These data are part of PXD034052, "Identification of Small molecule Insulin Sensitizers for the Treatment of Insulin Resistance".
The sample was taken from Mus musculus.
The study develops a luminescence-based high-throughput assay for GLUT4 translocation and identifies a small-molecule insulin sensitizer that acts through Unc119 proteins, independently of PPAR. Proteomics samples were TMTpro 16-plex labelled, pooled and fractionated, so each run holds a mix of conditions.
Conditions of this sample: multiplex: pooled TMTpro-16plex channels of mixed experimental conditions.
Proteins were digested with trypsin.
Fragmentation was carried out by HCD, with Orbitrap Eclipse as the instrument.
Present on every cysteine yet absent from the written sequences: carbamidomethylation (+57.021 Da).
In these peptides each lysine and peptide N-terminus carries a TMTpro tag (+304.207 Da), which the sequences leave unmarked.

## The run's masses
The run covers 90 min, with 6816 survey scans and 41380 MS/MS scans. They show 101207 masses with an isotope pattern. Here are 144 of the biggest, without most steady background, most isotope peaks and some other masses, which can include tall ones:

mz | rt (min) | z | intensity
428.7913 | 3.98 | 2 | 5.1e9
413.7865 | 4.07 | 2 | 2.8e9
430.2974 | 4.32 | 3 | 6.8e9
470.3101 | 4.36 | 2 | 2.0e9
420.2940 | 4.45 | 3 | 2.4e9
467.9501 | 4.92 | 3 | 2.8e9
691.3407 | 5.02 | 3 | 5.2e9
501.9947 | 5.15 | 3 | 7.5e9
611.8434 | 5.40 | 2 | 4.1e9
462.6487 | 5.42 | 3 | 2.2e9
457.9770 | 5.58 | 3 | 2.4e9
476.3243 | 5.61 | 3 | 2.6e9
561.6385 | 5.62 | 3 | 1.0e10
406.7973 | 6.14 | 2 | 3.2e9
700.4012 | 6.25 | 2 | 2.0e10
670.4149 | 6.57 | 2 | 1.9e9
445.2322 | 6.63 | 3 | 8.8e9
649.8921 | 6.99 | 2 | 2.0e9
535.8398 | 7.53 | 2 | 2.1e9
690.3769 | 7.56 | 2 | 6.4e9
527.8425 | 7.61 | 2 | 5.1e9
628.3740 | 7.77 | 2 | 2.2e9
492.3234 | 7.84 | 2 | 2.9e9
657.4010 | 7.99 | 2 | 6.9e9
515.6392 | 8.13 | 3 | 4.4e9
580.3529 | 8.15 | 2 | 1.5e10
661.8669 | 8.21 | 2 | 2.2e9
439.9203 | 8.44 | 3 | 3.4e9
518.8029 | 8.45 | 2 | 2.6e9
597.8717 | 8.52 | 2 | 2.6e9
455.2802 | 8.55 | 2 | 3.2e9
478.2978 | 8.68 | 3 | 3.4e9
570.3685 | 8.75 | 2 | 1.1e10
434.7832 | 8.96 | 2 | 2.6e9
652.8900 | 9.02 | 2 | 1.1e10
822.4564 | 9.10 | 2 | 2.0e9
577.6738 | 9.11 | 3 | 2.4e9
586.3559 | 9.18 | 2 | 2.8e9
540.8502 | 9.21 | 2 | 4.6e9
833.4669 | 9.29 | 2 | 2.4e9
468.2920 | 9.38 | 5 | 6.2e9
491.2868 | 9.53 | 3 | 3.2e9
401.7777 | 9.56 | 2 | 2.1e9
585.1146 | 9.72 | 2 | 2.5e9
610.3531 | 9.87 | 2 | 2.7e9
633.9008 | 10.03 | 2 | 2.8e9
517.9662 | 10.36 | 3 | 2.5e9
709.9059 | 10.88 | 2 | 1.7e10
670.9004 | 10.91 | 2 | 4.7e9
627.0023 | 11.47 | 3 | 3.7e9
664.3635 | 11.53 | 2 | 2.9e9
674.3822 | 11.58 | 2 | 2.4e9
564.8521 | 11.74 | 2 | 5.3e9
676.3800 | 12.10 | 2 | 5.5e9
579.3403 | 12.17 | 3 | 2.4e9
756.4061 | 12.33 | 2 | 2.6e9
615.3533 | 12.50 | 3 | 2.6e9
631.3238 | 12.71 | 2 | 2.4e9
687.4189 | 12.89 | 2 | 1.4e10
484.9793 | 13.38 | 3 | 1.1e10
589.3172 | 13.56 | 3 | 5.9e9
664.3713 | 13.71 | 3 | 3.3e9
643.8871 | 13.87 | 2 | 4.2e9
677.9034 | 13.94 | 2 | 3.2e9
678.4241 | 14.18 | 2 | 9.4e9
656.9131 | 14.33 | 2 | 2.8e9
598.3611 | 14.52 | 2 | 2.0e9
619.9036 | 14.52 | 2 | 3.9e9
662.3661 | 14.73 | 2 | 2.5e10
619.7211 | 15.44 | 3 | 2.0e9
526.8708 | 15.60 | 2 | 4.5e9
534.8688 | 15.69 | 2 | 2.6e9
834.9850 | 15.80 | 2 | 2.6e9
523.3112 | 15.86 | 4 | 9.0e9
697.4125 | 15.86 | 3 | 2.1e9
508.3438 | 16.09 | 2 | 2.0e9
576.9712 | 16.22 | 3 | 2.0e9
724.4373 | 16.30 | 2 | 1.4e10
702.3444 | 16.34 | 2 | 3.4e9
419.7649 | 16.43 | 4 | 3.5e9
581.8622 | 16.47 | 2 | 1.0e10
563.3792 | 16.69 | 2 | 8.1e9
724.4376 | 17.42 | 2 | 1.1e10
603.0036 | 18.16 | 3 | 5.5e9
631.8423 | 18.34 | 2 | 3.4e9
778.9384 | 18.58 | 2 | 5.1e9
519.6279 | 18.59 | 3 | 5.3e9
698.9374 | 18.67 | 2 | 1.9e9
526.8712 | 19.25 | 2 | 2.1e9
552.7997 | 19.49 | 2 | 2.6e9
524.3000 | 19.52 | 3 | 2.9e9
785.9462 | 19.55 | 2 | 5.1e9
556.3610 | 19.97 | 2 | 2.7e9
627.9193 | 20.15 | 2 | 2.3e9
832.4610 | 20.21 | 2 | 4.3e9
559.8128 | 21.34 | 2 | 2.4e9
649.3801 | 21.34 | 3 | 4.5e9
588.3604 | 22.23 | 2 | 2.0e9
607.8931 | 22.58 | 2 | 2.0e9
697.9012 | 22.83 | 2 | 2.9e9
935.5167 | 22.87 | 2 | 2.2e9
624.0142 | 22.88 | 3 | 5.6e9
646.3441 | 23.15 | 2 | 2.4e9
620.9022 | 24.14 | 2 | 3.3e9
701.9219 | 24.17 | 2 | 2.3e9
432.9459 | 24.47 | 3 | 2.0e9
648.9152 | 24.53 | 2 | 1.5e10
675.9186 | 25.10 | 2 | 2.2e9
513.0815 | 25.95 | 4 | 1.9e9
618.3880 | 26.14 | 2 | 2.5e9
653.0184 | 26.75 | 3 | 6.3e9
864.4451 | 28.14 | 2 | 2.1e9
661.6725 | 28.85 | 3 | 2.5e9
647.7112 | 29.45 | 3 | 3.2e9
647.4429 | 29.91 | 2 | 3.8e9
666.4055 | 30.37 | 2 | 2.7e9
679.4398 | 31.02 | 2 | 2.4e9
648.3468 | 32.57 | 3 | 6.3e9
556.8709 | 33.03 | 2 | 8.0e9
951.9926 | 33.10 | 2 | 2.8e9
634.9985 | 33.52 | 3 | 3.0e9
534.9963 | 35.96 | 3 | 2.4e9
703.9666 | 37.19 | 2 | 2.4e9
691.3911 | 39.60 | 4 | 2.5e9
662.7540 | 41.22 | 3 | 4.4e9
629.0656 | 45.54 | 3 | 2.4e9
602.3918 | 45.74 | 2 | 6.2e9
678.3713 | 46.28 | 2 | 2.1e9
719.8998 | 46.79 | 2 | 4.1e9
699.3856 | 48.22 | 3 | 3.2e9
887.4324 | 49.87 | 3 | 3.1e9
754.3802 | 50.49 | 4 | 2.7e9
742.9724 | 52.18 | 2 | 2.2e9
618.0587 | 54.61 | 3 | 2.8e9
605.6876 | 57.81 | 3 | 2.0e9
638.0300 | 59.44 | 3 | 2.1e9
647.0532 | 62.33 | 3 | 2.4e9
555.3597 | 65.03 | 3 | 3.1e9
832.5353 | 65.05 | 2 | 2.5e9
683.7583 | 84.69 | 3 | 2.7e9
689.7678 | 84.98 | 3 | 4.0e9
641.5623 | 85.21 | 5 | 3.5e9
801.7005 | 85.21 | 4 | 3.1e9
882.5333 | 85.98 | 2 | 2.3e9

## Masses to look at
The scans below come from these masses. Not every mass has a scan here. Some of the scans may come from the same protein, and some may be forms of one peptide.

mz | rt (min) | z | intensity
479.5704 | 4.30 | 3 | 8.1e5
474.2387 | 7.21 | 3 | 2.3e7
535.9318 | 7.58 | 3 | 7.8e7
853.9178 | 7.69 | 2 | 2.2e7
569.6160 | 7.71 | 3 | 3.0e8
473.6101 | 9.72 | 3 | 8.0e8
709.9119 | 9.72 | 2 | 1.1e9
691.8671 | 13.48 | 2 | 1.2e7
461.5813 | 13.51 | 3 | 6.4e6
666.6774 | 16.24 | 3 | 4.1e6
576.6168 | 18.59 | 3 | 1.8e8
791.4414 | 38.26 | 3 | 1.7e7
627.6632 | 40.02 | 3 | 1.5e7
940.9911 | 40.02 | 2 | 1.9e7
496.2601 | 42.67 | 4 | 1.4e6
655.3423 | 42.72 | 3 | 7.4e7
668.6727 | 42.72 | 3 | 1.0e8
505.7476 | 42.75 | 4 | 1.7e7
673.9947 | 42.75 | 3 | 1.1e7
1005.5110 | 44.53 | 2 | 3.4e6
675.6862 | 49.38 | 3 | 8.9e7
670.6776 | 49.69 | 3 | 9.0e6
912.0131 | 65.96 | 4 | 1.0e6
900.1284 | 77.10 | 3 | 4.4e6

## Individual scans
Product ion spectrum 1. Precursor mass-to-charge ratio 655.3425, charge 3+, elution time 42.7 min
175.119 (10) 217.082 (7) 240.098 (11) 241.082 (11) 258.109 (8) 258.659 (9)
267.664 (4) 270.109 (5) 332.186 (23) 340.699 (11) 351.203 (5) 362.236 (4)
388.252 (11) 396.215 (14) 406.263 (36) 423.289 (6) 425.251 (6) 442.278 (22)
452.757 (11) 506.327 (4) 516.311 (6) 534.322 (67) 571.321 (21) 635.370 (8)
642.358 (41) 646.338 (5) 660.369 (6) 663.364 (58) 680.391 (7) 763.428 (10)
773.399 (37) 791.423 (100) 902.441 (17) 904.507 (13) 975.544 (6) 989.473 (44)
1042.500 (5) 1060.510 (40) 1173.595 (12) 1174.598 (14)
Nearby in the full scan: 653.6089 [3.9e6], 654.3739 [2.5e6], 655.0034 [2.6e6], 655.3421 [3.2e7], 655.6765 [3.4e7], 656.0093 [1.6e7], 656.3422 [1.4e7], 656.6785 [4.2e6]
Top hit: TQEQLASEMAELT[-18.0106]AR
Match confidence: fairly high
Protein: Moesin (Msn, P26041)
Assigned peaks: 175.119 y1, 217.082 internal-SE, 240.098 internal-QE-H2O, 258.109 internal-QE, 406.263 b1, 425.251 y4-NH3, 442.278 y4, 506.327 a2, 516.311 b2-H2O, 534.322 b2, 571.321 y5, 635.370 a3, 642.358 y6, 646.338 b3-NH3, 663.364 b3, 763.428 a4, 773.399 y7, 791.423 b4, 902.441 y8, 904.507 b5, 975.544 b6, 989.473 y9, 1042.500 y10-H2O, 1060.510 y10, 1173.595 y11, 1174.598 b8-NH3

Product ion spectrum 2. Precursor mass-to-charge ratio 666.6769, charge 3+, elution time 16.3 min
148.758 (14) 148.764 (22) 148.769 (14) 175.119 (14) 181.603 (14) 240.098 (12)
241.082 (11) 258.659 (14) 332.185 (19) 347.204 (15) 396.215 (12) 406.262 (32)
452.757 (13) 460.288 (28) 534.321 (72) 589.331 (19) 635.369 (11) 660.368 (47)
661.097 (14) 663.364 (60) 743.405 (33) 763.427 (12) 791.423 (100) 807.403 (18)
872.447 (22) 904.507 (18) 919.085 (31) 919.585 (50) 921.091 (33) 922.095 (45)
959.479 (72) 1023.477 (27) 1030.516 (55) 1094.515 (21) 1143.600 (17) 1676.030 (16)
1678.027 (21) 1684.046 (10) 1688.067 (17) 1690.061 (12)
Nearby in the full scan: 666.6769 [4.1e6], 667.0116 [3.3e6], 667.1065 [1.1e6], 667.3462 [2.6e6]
Compared with scan 1, this peptide measures about 34.00 Da heavier. Shared peaks include scan 1's b1, b2, b3, b4, b5 and y1. Shifted by that mass: scan 1's y7 to 807.403, y9 to 1023.477, y10 to 1094.515.
Top hit: TQEQLASEM[+15.9949]AELTAR
Match confidence: high
Protein: Moesin (Msn, P26041)
Assigned peaks: 175.119 y1, 347.204 y3, 406.262 b1, 460.288 y4, 534.321 b2, 589.331 y5, 635.369 a3, 660.368 y6, 663.364 b3, 743.405 y7-CH4SO, 763.427 a4, 791.423 b4, 807.403 y7, 872.447 y8-CH4SO, 904.507 b5, 959.479 y9-CH4SO, 1023.477 y9, 1030.516 y10-CH4SO, 1094.515 y10, 1143.600 y11-CH4SO

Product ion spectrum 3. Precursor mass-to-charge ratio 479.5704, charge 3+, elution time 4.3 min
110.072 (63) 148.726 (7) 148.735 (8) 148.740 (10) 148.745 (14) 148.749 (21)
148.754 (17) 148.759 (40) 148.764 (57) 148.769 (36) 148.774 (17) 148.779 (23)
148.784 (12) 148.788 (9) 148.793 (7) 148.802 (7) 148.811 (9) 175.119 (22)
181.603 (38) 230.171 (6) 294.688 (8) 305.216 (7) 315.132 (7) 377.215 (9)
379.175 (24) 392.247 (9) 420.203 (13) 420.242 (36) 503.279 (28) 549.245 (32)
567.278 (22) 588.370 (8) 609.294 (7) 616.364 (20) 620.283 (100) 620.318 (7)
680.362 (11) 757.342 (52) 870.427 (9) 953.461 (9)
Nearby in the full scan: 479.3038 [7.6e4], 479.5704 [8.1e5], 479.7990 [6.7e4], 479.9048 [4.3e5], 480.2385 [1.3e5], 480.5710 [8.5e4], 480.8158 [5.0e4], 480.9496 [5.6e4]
Top hit: DM[+15.9949]IHAENMR
Match confidence: high
Protein: Moesin (Msn, P26041)
Assigned peaks: 110.072 imm. H, 175.119 y1, 305.216 tag ion, 315.132 internal-AEN, 379.175 y6^2+, 392.247 a1, 420.203 y3, 420.242 b1, 503.279 b2-CH4SO, 549.245 y4, 567.278 b2, 616.364 b3-CH4SO, 620.283 y5, 680.362 b3, 757.342 y6, 870.427 y7, 953.461 y8-CH4SO

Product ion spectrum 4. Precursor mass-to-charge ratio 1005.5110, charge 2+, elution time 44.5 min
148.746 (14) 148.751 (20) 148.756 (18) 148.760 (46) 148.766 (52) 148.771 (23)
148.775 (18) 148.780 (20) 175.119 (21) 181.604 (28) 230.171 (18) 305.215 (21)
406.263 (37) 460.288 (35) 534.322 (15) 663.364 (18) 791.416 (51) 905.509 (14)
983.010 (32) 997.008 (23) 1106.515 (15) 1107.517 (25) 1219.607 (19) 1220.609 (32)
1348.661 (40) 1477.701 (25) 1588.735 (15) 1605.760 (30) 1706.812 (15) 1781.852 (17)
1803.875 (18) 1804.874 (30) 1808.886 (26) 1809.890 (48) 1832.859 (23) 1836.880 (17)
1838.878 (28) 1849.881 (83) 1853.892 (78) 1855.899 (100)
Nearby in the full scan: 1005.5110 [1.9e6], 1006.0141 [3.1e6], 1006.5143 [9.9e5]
Top hit: TQEQLAS[+27.9949]EMAELTAR
Match confidence: low
Competing matches: TQEQLASEMAELT[+27.9949]AR (very low)
The peaks do not settle the modification site.
Protein: Moesin (Msn, P26041), if the peptide is right
Assigned peaks (top candidate): 175.119 y1, 305.215 tag ion, 406.263 b1, 460.288 y4, 534.322 b2, 663.364 b3, 791.416 b4, 1106.515 y10, 1219.607 b8

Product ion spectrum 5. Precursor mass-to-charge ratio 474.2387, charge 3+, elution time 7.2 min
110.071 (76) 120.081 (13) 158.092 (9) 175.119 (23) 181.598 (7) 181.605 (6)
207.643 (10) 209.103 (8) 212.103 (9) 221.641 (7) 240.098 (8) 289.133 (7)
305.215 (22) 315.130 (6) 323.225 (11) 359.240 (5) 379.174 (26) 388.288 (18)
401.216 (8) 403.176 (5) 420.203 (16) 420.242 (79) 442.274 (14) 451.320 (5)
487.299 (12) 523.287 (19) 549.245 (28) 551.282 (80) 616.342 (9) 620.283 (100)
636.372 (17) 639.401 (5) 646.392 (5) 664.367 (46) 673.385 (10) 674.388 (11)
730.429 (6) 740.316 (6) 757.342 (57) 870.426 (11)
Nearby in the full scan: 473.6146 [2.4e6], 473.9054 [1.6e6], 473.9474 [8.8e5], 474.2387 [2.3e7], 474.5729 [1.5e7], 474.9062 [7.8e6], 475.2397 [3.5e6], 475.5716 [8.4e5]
Compared with scan 3, this peptide measures about 16.00 Da lighter. Recurring here: that scan's b1, y1, y3, y4, y5, y6, y6^2+ and y7. Shifted by that mass: that scan's b2 to 551.282, b3 to 664.367.
Top hit: DMIHAENMR
Match confidence: high
Protein: Moesin (Msn, P26041)
Assigned peaks: 110.071 imm. H, 158.092 y1-NH3, 175.119 y1, 209.103 internal-HA, 289.133 y2-NH3, 305.215 tag ion, 315.130 internal-AEN, 379.174 y6^2+, 401.216 b4^2+, 403.176 y3-NH3, 420.203 y3, 420.242 b1, 523.287 a2, 549.245 y4, 551.282 b2, 620.283 y5, 636.372 a3, 664.367 b3, 740.316 y6-NH3, 757.342 y6, 870.426 y7

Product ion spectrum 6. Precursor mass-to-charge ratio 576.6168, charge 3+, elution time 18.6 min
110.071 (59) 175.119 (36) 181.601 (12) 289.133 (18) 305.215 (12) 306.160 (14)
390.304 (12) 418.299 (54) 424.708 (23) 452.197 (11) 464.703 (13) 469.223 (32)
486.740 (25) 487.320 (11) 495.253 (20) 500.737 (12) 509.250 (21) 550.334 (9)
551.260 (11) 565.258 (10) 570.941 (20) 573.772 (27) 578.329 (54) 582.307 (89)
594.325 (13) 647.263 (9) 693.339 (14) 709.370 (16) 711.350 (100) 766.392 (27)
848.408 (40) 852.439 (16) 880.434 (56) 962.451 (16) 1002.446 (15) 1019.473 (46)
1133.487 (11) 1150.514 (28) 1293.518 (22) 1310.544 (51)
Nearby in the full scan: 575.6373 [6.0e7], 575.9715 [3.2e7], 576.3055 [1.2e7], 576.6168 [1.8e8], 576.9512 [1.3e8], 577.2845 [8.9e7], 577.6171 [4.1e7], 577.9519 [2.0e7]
Top hit: LCMGNHELYMR
Match confidence: high
Protein: Moesin (Msn, P26041) (or a close relative)
Assigned peaks: 110.071 imm. H, 175.119 y1, 289.133 y2-NH3, 305.215 tag ion, 306.160 y2, 390.304 a1, 418.299 b1, 424.708 y6^2+, 452.197 y3-NH3, 469.223 y3, 500.737 b6-NH3^2+, 509.250 b6^2+, 550.334 a2, 565.258 b7-NH3^2+, 570.941 precursor-NH3^3+, 573.772 b7^2+, 578.329 b2, 582.307 y4, 647.263 y10-NH3^2+, 693.339 y5-H2O, 709.370 b3, 711.350 y5, 766.392 b4, 848.408 y6, 852.439 a5, 880.434 b5, 962.451 y7, 1002.446 y8-NH3, 1019.473 y8, 1133.487 y9-NH3, 1150.514 y9, 1293.518 y10-NH3, 1310.544 y10

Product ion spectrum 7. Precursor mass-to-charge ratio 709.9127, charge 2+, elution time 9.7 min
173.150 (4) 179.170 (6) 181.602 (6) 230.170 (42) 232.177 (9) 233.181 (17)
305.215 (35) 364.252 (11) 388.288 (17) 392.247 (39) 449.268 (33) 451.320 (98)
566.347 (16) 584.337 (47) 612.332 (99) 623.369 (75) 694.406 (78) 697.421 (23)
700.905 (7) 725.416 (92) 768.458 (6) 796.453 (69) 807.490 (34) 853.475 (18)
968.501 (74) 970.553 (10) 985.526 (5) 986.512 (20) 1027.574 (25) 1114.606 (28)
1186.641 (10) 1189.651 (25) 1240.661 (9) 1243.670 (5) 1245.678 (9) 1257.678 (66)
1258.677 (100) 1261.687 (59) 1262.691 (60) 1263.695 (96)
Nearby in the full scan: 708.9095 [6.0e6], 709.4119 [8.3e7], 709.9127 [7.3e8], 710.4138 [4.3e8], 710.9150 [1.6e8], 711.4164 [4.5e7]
Top hit: SGYLAGDK
Match confidence: high
Protein: Moesin (Msn, P26041)
Assigned peaks: 305.215 tag ion, 364.252 a1, 392.247 b1, 449.268 b2, 451.320 y1, 566.347 y2, 584.337 a3, 612.332 b3, 623.369 y3, 694.406 y4, 697.421 a4, 700.905 precursor-H2O^2+, 725.416 b4, 768.458 a5, 796.453 b5, 807.490 y5, 853.475 b6, 968.501 b7, 970.553 y6, 1027.574 y7

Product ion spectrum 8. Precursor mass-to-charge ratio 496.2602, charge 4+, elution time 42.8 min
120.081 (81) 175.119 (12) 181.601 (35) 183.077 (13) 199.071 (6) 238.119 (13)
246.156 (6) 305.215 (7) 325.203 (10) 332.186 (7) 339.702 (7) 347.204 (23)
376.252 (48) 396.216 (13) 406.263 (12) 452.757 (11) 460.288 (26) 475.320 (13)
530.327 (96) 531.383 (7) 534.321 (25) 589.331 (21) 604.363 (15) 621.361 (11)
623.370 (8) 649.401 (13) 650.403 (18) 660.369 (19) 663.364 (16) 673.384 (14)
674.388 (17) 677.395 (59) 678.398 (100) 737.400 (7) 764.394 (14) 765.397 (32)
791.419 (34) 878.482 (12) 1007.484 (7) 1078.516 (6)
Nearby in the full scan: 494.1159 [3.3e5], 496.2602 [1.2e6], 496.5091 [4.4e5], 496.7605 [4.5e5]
Compared with scan 2, the neutral mass is about 16.00 Da lighter. The peaks in common include scan 2's b2, b3, b4, y1, y3, y4, y5 and y6. Moved by the same mass: scan 2's y9 to 1007.484, y10 to 1078.516.
Top hit: TQEQLASEMAELTAR
Match confidence: high
Protein: Moesin (Msn, P26041)
Assigned peaks: 175.119 y1, 246.156 y2, 305.215 tag ion, 347.204 y3, 406.263 b1, 460.288 y4, 534.321 b2, 589.331 y5, 660.369 y6, 663.364 b3, 791.419 b4, 1007.484 y9, 1078.516 y10

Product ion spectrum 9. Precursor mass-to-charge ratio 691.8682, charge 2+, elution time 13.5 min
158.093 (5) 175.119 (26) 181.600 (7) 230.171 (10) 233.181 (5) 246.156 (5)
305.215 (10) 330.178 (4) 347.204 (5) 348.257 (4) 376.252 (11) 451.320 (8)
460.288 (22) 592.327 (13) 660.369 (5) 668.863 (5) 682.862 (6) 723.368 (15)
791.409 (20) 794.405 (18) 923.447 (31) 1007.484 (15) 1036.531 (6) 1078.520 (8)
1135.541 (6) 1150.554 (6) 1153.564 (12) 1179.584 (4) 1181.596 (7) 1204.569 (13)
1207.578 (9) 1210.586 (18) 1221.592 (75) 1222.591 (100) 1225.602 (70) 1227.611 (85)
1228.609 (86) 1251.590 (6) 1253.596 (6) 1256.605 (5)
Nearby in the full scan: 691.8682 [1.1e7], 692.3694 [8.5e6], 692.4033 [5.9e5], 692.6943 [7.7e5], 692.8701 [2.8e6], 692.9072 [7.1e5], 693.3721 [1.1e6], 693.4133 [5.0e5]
Relative to scan 8, the neutral mass is about 599.29 Da lighter. Recurring here: scan 8's y1, y2, y3, y4, y6 and y9.
Top hit: ASEMAELTAR
Match confidence: high
Protein: Moesin (Msn, P26041)
Assigned peaks: 158.093 y1-NH3, 175.119 y1, 246.156 y2, 305.215 tag ion, 330.178 y3-NH3, 347.204 y3, 348.257 a1, 376.252 b1, 460.288 y4, 592.327 b3, 660.369 y6, 682.862 precursor-H2O^2+, 723.368 b4, 791.409 y7, 794.405 b5, 923.447 b6, 1007.484 y9, 1036.531 b7

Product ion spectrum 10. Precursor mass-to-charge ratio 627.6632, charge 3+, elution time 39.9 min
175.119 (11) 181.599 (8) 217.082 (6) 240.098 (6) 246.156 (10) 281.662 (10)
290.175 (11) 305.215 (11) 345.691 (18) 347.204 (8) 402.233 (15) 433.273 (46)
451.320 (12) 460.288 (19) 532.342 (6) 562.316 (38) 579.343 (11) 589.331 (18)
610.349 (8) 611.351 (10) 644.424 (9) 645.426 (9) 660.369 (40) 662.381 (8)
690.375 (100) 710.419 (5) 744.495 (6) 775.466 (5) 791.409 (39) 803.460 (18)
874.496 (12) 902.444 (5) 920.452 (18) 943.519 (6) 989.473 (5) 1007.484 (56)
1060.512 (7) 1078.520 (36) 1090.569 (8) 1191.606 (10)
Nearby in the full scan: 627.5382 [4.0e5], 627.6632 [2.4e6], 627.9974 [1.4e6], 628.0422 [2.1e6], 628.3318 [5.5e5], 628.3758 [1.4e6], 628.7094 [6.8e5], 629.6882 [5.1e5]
Compared with scan 8, the neutral mass is about 101.04 Da lighter. Shared peaks include that scan's y1, y2, y3, y4, y5, y6, y9 and y10. Shifted by that mass: that scan's b2 to 433.273 (b1 here), b3 to 562.316 (b2 here), b4 to 690.375 (b3 here).
Top hit: QEQLASEMAELTAR
Match confidence: high
Protein: Moesin (Msn, P26041)
Assigned peaks: 175.119 y1, 217.082 internal-SE, 246.156 y2, 305.215 tag ion, 347.204 y3, 433.273 b1, 460.288 y4, 562.316 b2, 589.331 y5, 660.369 y6, 662.381 a3, 690.375 b3, 775.466 a4, 791.409 y7, 803.460 b4, 874.496 b5, 902.444 y8-H2O, 920.452 y8, 943.519 b6-H2O, 989.473 y9-H2O, 1007.484 y9, 1060.512 y10-H2O, 1078.520 y10, 1090.569 b7, 1191.606 y11

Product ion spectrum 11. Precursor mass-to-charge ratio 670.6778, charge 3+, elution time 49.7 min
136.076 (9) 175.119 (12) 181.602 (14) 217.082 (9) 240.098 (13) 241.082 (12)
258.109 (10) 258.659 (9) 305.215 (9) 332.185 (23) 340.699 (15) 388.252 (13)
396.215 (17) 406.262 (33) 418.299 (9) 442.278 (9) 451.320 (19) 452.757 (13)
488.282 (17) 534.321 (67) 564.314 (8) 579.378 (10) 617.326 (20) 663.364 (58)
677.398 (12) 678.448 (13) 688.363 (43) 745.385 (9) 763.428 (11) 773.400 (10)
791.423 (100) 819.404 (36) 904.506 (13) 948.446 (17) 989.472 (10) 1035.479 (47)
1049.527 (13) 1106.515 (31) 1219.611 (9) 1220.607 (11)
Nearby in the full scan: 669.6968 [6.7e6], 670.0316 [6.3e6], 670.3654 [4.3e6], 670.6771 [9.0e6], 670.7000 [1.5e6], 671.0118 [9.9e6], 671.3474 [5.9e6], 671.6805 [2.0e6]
Against scan 8, the neutral mass is about 28.00 Da heavier. Shared peaks include scan 8's b1, b2, b3, b4 and y1. Moved by the same mass: that scan's y4 to 488.282, y5 to 617.326, y6 to 688.363, y9 to 1035.479, y10 to 1106.515.
Top hit: TQEQLASEMAELT[+27.9949]AR
Match confidence: fairly high
Protein: Moesin (Msn, P26041)
Assigned peaks: 175.119 y1, 217.082 internal-SE, 240.098 internal-QE-H2O, 258.109 internal-QE, 305.215 tag ion, 406.262 b1, 488.282 y4, 534.321 b2, 617.326 y5, 663.364 b3, 688.363 y6, 763.428 a4, 791.423 b4, 819.404 y7, 904.506 b5, 948.446 y8, 1035.479 y9, 1106.515 y10, 1219.611 y11, 1220.607 y11 M+1

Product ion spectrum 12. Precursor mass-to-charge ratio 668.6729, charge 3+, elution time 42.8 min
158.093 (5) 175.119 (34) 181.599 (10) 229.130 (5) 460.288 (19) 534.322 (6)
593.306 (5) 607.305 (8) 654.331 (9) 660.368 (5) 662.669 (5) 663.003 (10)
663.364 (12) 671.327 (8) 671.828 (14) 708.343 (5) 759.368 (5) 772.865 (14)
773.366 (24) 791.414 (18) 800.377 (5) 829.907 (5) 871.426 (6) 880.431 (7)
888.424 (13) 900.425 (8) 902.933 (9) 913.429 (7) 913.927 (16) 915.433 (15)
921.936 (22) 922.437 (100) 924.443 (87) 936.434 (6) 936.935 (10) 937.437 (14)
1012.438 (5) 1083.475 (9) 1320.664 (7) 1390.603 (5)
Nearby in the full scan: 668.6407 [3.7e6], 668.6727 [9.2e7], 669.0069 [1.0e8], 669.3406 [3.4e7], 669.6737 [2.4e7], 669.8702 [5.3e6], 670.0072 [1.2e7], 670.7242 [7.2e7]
Top hit: TQEQLASEMAELTAR plus a sodium ion in place of a proton (+21.982 Da), site not determined
Match confidence: low
Protein: Moesin (Msn, P26041), if the peptide is right
Assigned peaks: 158.093 y1-NH3, 175.119 y1, 229.130 y2-NH3, 460.288 y4, 534.322 b2, 660.368 y6, 662.669 precursor-H2O^3+, 663.003 precursor-NH3^3+, 663.364 b3, 671.327 y12^2+, 1012.438 y9-NH3, 1083.475 y10-NH3

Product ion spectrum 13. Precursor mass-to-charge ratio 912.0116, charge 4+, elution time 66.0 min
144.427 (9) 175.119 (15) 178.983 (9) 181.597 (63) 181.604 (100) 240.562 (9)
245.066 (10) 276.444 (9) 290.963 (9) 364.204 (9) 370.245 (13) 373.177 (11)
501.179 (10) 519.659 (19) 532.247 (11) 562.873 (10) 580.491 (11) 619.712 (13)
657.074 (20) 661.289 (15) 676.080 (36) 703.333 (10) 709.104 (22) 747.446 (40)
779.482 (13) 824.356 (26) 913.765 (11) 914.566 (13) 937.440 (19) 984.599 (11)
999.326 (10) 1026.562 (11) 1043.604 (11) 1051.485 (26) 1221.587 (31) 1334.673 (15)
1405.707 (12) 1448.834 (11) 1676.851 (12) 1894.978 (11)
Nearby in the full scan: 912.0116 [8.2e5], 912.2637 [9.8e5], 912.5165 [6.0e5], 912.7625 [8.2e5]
Top hit: NKKGSELWLGVDALGLNIYEQNDR
Match confidence: high
Protein: Moesin (Msn, P26041)
Assigned peaks: 175.119 y1, 519.659 b6^3+, 532.247 y4, 657.074 b9^3+, 661.289 y5, 676.080 b10^3+, 709.104 b11^3+, 747.446 b12^3+, 824.356 y6, 937.440 y7, 1051.485 y8, 1221.587 y10, 1334.673 y11, 1405.707 y12

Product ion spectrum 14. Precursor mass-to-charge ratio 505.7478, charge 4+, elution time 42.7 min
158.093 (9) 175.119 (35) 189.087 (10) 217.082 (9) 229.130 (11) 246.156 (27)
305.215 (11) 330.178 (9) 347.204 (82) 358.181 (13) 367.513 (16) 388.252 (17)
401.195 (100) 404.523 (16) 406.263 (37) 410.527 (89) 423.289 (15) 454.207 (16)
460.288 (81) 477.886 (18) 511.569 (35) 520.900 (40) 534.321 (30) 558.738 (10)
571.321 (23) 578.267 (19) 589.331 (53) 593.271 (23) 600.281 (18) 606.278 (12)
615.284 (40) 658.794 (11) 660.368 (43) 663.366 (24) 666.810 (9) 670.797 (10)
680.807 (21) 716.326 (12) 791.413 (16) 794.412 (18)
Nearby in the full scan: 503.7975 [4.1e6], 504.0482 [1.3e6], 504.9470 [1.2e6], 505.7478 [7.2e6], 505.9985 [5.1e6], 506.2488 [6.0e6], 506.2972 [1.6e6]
Compared with scan 8, this peptide measures about 37.95 Da heavier. Shared peaks include scan 8's b2, b3, y1, y2, y3, y4, y5 and y6.
Top hit: TQEQLASEMAELTAR with a calcium ion in place of two protons (+37.947 Da); the site is not settled
Match confidence: fairly high
Protein: Moesin (Msn, P26041)
Assigned peaks: 158.093 y1-NH3, 175.119 y1, 229.130 y2-NH3, 246.156 y2, 305.215 tag ion, 330.178 y3-NH3, 347.204 y3, 406.263 b1, 460.288 y4, 534.321 b2, 558.738 y10^2+, 571.321 y5-H2O, 589.331 y5, 606.278 y11-H2O^2+, 615.284 y11^2+, 660.368 y6, 663.366 b3, 670.797 y12-NH3^2+

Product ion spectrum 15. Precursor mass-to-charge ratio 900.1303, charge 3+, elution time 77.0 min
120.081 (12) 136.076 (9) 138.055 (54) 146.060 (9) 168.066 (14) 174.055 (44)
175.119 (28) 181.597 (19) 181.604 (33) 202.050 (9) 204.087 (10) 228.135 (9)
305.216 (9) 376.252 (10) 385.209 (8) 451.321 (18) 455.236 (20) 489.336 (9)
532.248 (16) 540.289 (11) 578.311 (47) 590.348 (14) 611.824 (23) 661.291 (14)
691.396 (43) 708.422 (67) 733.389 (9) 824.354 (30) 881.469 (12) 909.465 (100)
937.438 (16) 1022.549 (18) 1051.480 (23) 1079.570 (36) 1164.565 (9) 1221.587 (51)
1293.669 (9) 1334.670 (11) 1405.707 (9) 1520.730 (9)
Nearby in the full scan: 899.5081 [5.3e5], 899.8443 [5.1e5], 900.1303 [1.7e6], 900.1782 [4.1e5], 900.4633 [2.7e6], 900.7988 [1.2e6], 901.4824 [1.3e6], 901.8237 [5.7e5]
Against scan 13, the neutral mass is about 946.65 Da lighter. The peaks in common include that scan's y4, y5, y6, y7, y8, y10, y11 and y12.
Top hit: GSELW[+31.9898]LGVDALGLNIYEQNDR
Match confidence: fairly high
Protein: Moesin (Msn, P26041)
Assigned peaks: 136.076 imm. Y, 175.119 y1, 228.135 internal-LN, 305.216 tag ion, 385.209 internal-LGVD, 532.248 y4, 578.311 b3, 661.291 y5, 691.396 b4, 824.354 y6, 881.469 a5, 909.465 b5, 937.438 y7, 1022.549 b6, 1051.480 y8, 1079.570 b7, 1164.565 y9, 1221.587 y10, 1293.669 b9, 1334.670 y11, 1405.707 y12, 1520.730 y13

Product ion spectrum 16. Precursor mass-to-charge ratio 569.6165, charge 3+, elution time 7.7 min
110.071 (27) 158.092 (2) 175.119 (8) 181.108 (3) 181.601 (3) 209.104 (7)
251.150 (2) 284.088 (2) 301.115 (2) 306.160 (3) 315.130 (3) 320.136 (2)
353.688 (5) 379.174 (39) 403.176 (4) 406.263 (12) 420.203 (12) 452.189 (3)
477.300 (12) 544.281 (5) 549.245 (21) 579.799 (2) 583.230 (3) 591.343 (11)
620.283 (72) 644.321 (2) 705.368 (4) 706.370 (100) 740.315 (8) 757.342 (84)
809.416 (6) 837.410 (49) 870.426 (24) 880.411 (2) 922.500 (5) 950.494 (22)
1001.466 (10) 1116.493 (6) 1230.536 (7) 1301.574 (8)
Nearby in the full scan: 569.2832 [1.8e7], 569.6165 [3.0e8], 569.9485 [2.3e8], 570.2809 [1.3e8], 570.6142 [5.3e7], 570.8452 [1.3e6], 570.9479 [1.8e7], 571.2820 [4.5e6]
Compared with scan 5, this peptide measures about 286.13 Da heavier. Shared peaks include scan 5's y1, y3, y4, y5, y6, y6^2+ and y7. Shifted by that mass, divided by the ion's charge: that scan's b1 to 706.370 (b4 here), b2 to 837.410 (b5 here), b3 to 950.494 (b6 here), b4^2+ to 544.281 (b7^2+ here).
Top hit: TANDMIHAENMR
Match confidence: high
Protein: Moesin (Msn, P26041)
Assigned peaks: 110.071 imm. H, 158.092 y1-NH3, 175.119 y1, 181.108 internal-HA-CO, 209.104 internal-HA, 251.150 internal-IH, 301.115 internal-AND, 306.160 y2, 315.130 internal-AEN, 379.174 y6^2+, 403.176 y3-NH3, 406.263 b1, 420.203 y3, 452.189 internal-HAEN, 477.300 b2, 544.281 b7^2+, 549.245 y4, 579.799 b8^2+, 591.343 b3, 620.283 y5, 644.321 b9^2+, 706.370 b4, 740.315 y6-NH3, 757.342 y6, 809.416 a5, 837.410 b5, 870.426 y7, 922.500 a6, 950.494 b6, 1001.466 y8, 1116.493 y9, 1230.536 y10, 1301.574 y11

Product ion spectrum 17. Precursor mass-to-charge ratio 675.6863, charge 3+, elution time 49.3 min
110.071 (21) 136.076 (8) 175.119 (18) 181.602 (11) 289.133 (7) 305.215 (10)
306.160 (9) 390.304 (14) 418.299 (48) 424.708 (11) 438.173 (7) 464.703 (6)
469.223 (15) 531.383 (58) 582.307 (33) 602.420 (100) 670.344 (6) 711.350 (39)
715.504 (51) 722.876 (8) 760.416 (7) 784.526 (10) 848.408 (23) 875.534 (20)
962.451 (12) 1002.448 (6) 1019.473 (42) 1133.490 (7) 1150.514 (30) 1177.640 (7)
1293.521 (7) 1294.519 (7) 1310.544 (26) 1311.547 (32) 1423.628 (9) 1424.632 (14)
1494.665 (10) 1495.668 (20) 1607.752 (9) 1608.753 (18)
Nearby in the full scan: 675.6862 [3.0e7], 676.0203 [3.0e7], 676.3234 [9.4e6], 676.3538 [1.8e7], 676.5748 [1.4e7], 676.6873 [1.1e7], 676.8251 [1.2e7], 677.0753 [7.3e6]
Compared with scan 6, the neutral mass is about 297.21 Da heavier. Shared peaks include scan 6's y4, y5, y6, y6^2+, y7, y8, y9 and y10. Moved by the same mass: scan 6's b2 to 875.534 (b5 here), b5 to 1177.640 (b8 here).
Top hit: ILALCMGNHELYMR
Match confidence: high
Protein: Moesin (Msn, P26041) (or a close relative)
Assigned peaks: 110.071 imm. H, 136.076 imm. Y, 175.119 y1, 289.133 y2-NH3, 305.215 tag ion, 306.160 y2, 390.304 a1, 418.299 b1, 424.708 y6^2+, 438.173 internal-GNHE, 469.223 y3, 531.383 b2, 582.307 y4, 602.420 b3, 711.350 y5, 715.504 b4, 848.408 y6, 875.534 b5, 962.451 y7, 1002.448 y8-NH3, 1019.473 y8, 1133.490 y9-NH3, 1150.514 y9, 1177.640 b8, 1293.521 y10-NH3, 1294.519 y10-NH3 M+1, 1310.544 y10, 1311.547 y10 M+1, 1423.628 y11, 1424.632 y11 M+1, 1494.665 y12, 1607.752 y13

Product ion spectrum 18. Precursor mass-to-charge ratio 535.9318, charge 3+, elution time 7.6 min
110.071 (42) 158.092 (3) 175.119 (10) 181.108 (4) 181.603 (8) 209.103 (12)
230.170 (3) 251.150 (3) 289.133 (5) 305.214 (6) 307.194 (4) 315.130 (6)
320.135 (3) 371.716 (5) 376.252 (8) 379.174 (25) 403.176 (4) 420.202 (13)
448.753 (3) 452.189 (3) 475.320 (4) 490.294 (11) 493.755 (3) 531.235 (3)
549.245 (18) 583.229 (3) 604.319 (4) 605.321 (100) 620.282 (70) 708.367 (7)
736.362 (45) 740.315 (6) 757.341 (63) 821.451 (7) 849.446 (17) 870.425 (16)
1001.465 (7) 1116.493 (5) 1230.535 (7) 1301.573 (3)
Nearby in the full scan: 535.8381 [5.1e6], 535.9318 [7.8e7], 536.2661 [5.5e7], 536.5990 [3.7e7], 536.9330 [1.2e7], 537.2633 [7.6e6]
Compared with scan 16, this peptide measures about 101.05 Da lighter. Recurring here: scan 16's y4, y5, y6, y6^2+, y7, y8, y9 and y10. Moved by the same mass: that scan's b2 to 376.252 (b1 here), b3 to 490.294 (b2 here), b4 to 605.321 (b3 here), b5 to 736.362 (b4 here), b6 to 849.446 (b5 here).
Top hit: ANDMIHAENMR
Match confidence: high
Protein: Moesin (Msn, P26041)
Assigned peaks: 110.071 imm. H, 158.092 y1-NH3, 175.119 y1, 181.108 internal-HA-CO, 209.103 internal-HA, 251.150 internal-IH, 289.133 y2-NH3, 305.214 tag ion, 315.130 internal-AEN, 376.252 b1, 379.174 y6^2+, 403.176 y3-NH3, 420.202 y3, 452.189 internal-HAEN, 490.294 b2, 493.755 b6^2+, 531.235 y4-H2O, 549.245 y4, 605.321 b3, 620.282 y5, 708.367 a4, 736.362 b4, 740.315 y6-NH3, 757.341 y6, 821.451 a5, 849.446 b5, 870.425 y7, 1001.465 y8, 1116.493 y9, 1230.535 y10

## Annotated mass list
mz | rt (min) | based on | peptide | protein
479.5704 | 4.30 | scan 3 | DM[+15.9949]IHAENMR | Msn
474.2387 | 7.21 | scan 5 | DMIHAENMR | Msn
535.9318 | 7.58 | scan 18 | ANDMIHAENMR | Msn
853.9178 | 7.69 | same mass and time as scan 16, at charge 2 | TANDMIHAENMR | Msn
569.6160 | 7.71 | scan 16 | TANDMIHAENMR | Msn
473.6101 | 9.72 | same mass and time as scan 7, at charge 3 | SGYLAGDK | Msn
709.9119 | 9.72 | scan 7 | SGYLAGDK | Msn
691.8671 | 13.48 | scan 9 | ASEMAELTAR | Msn
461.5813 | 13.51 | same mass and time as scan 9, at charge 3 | ASEMAELTAR | Msn
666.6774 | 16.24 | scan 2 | TQEQLASEM[+15.9949]AELTAR | Msn
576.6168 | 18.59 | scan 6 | LCMGNHELYMR | Msn (or a close relative)
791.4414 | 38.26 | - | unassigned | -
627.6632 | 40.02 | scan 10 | QEQLASEMAELTAR | Msn
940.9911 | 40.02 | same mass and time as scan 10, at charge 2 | QEQLASEMAELTAR | Msn
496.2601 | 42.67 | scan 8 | TQEQLASEMAELTAR | Msn
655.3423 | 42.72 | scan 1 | TQEQLASEMAELT[-18.0106]AR | Msn
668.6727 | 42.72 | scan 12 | TQEQLASEMAELTAR plus a sodium ion in place of a proton (+21.982 Da), site not determined (only a guess) | Msn, if the peptide is right
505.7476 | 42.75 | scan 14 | TQEQLASEMAELTAR, carrying a calcium ion in place of two protons (+37.947 Da) at an undetermined site | Msn
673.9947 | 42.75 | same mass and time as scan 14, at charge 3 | TQEQLASEMAELTAR and a calcium ion in place of two protons (+37.947 Da), position not fixed by the fragments | Msn
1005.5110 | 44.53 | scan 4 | TQEQLAS[+27.9949]EMAELTAR (only a guess) | Msn, if the peptide is right
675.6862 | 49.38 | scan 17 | ILALCMGNHELYMR | Msn (or a close relative)
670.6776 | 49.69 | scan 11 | TQEQLASEMAELT[+27.9949]AR | Msn
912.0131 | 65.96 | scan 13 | NKKGSELWLGVDALGLNIYEQNDR | Msn
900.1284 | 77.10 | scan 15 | GSELW[+31.9898]LGVDALGLNIYEQNDR | Msn

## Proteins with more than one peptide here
- Scans 1, 2, 3, 5, 6, 7, 8, 9, 10, 11, 13, 14, 15, 16, 17 and 18: 11 peptides of Moesin (Msn, P26041). These scans cover residues 144-151, 210-233, 280-293, 413-427 and 539-550 of its 577 residues. 2 of the peptides could also come from a close relative. Scans 4 and 12 may belong here too.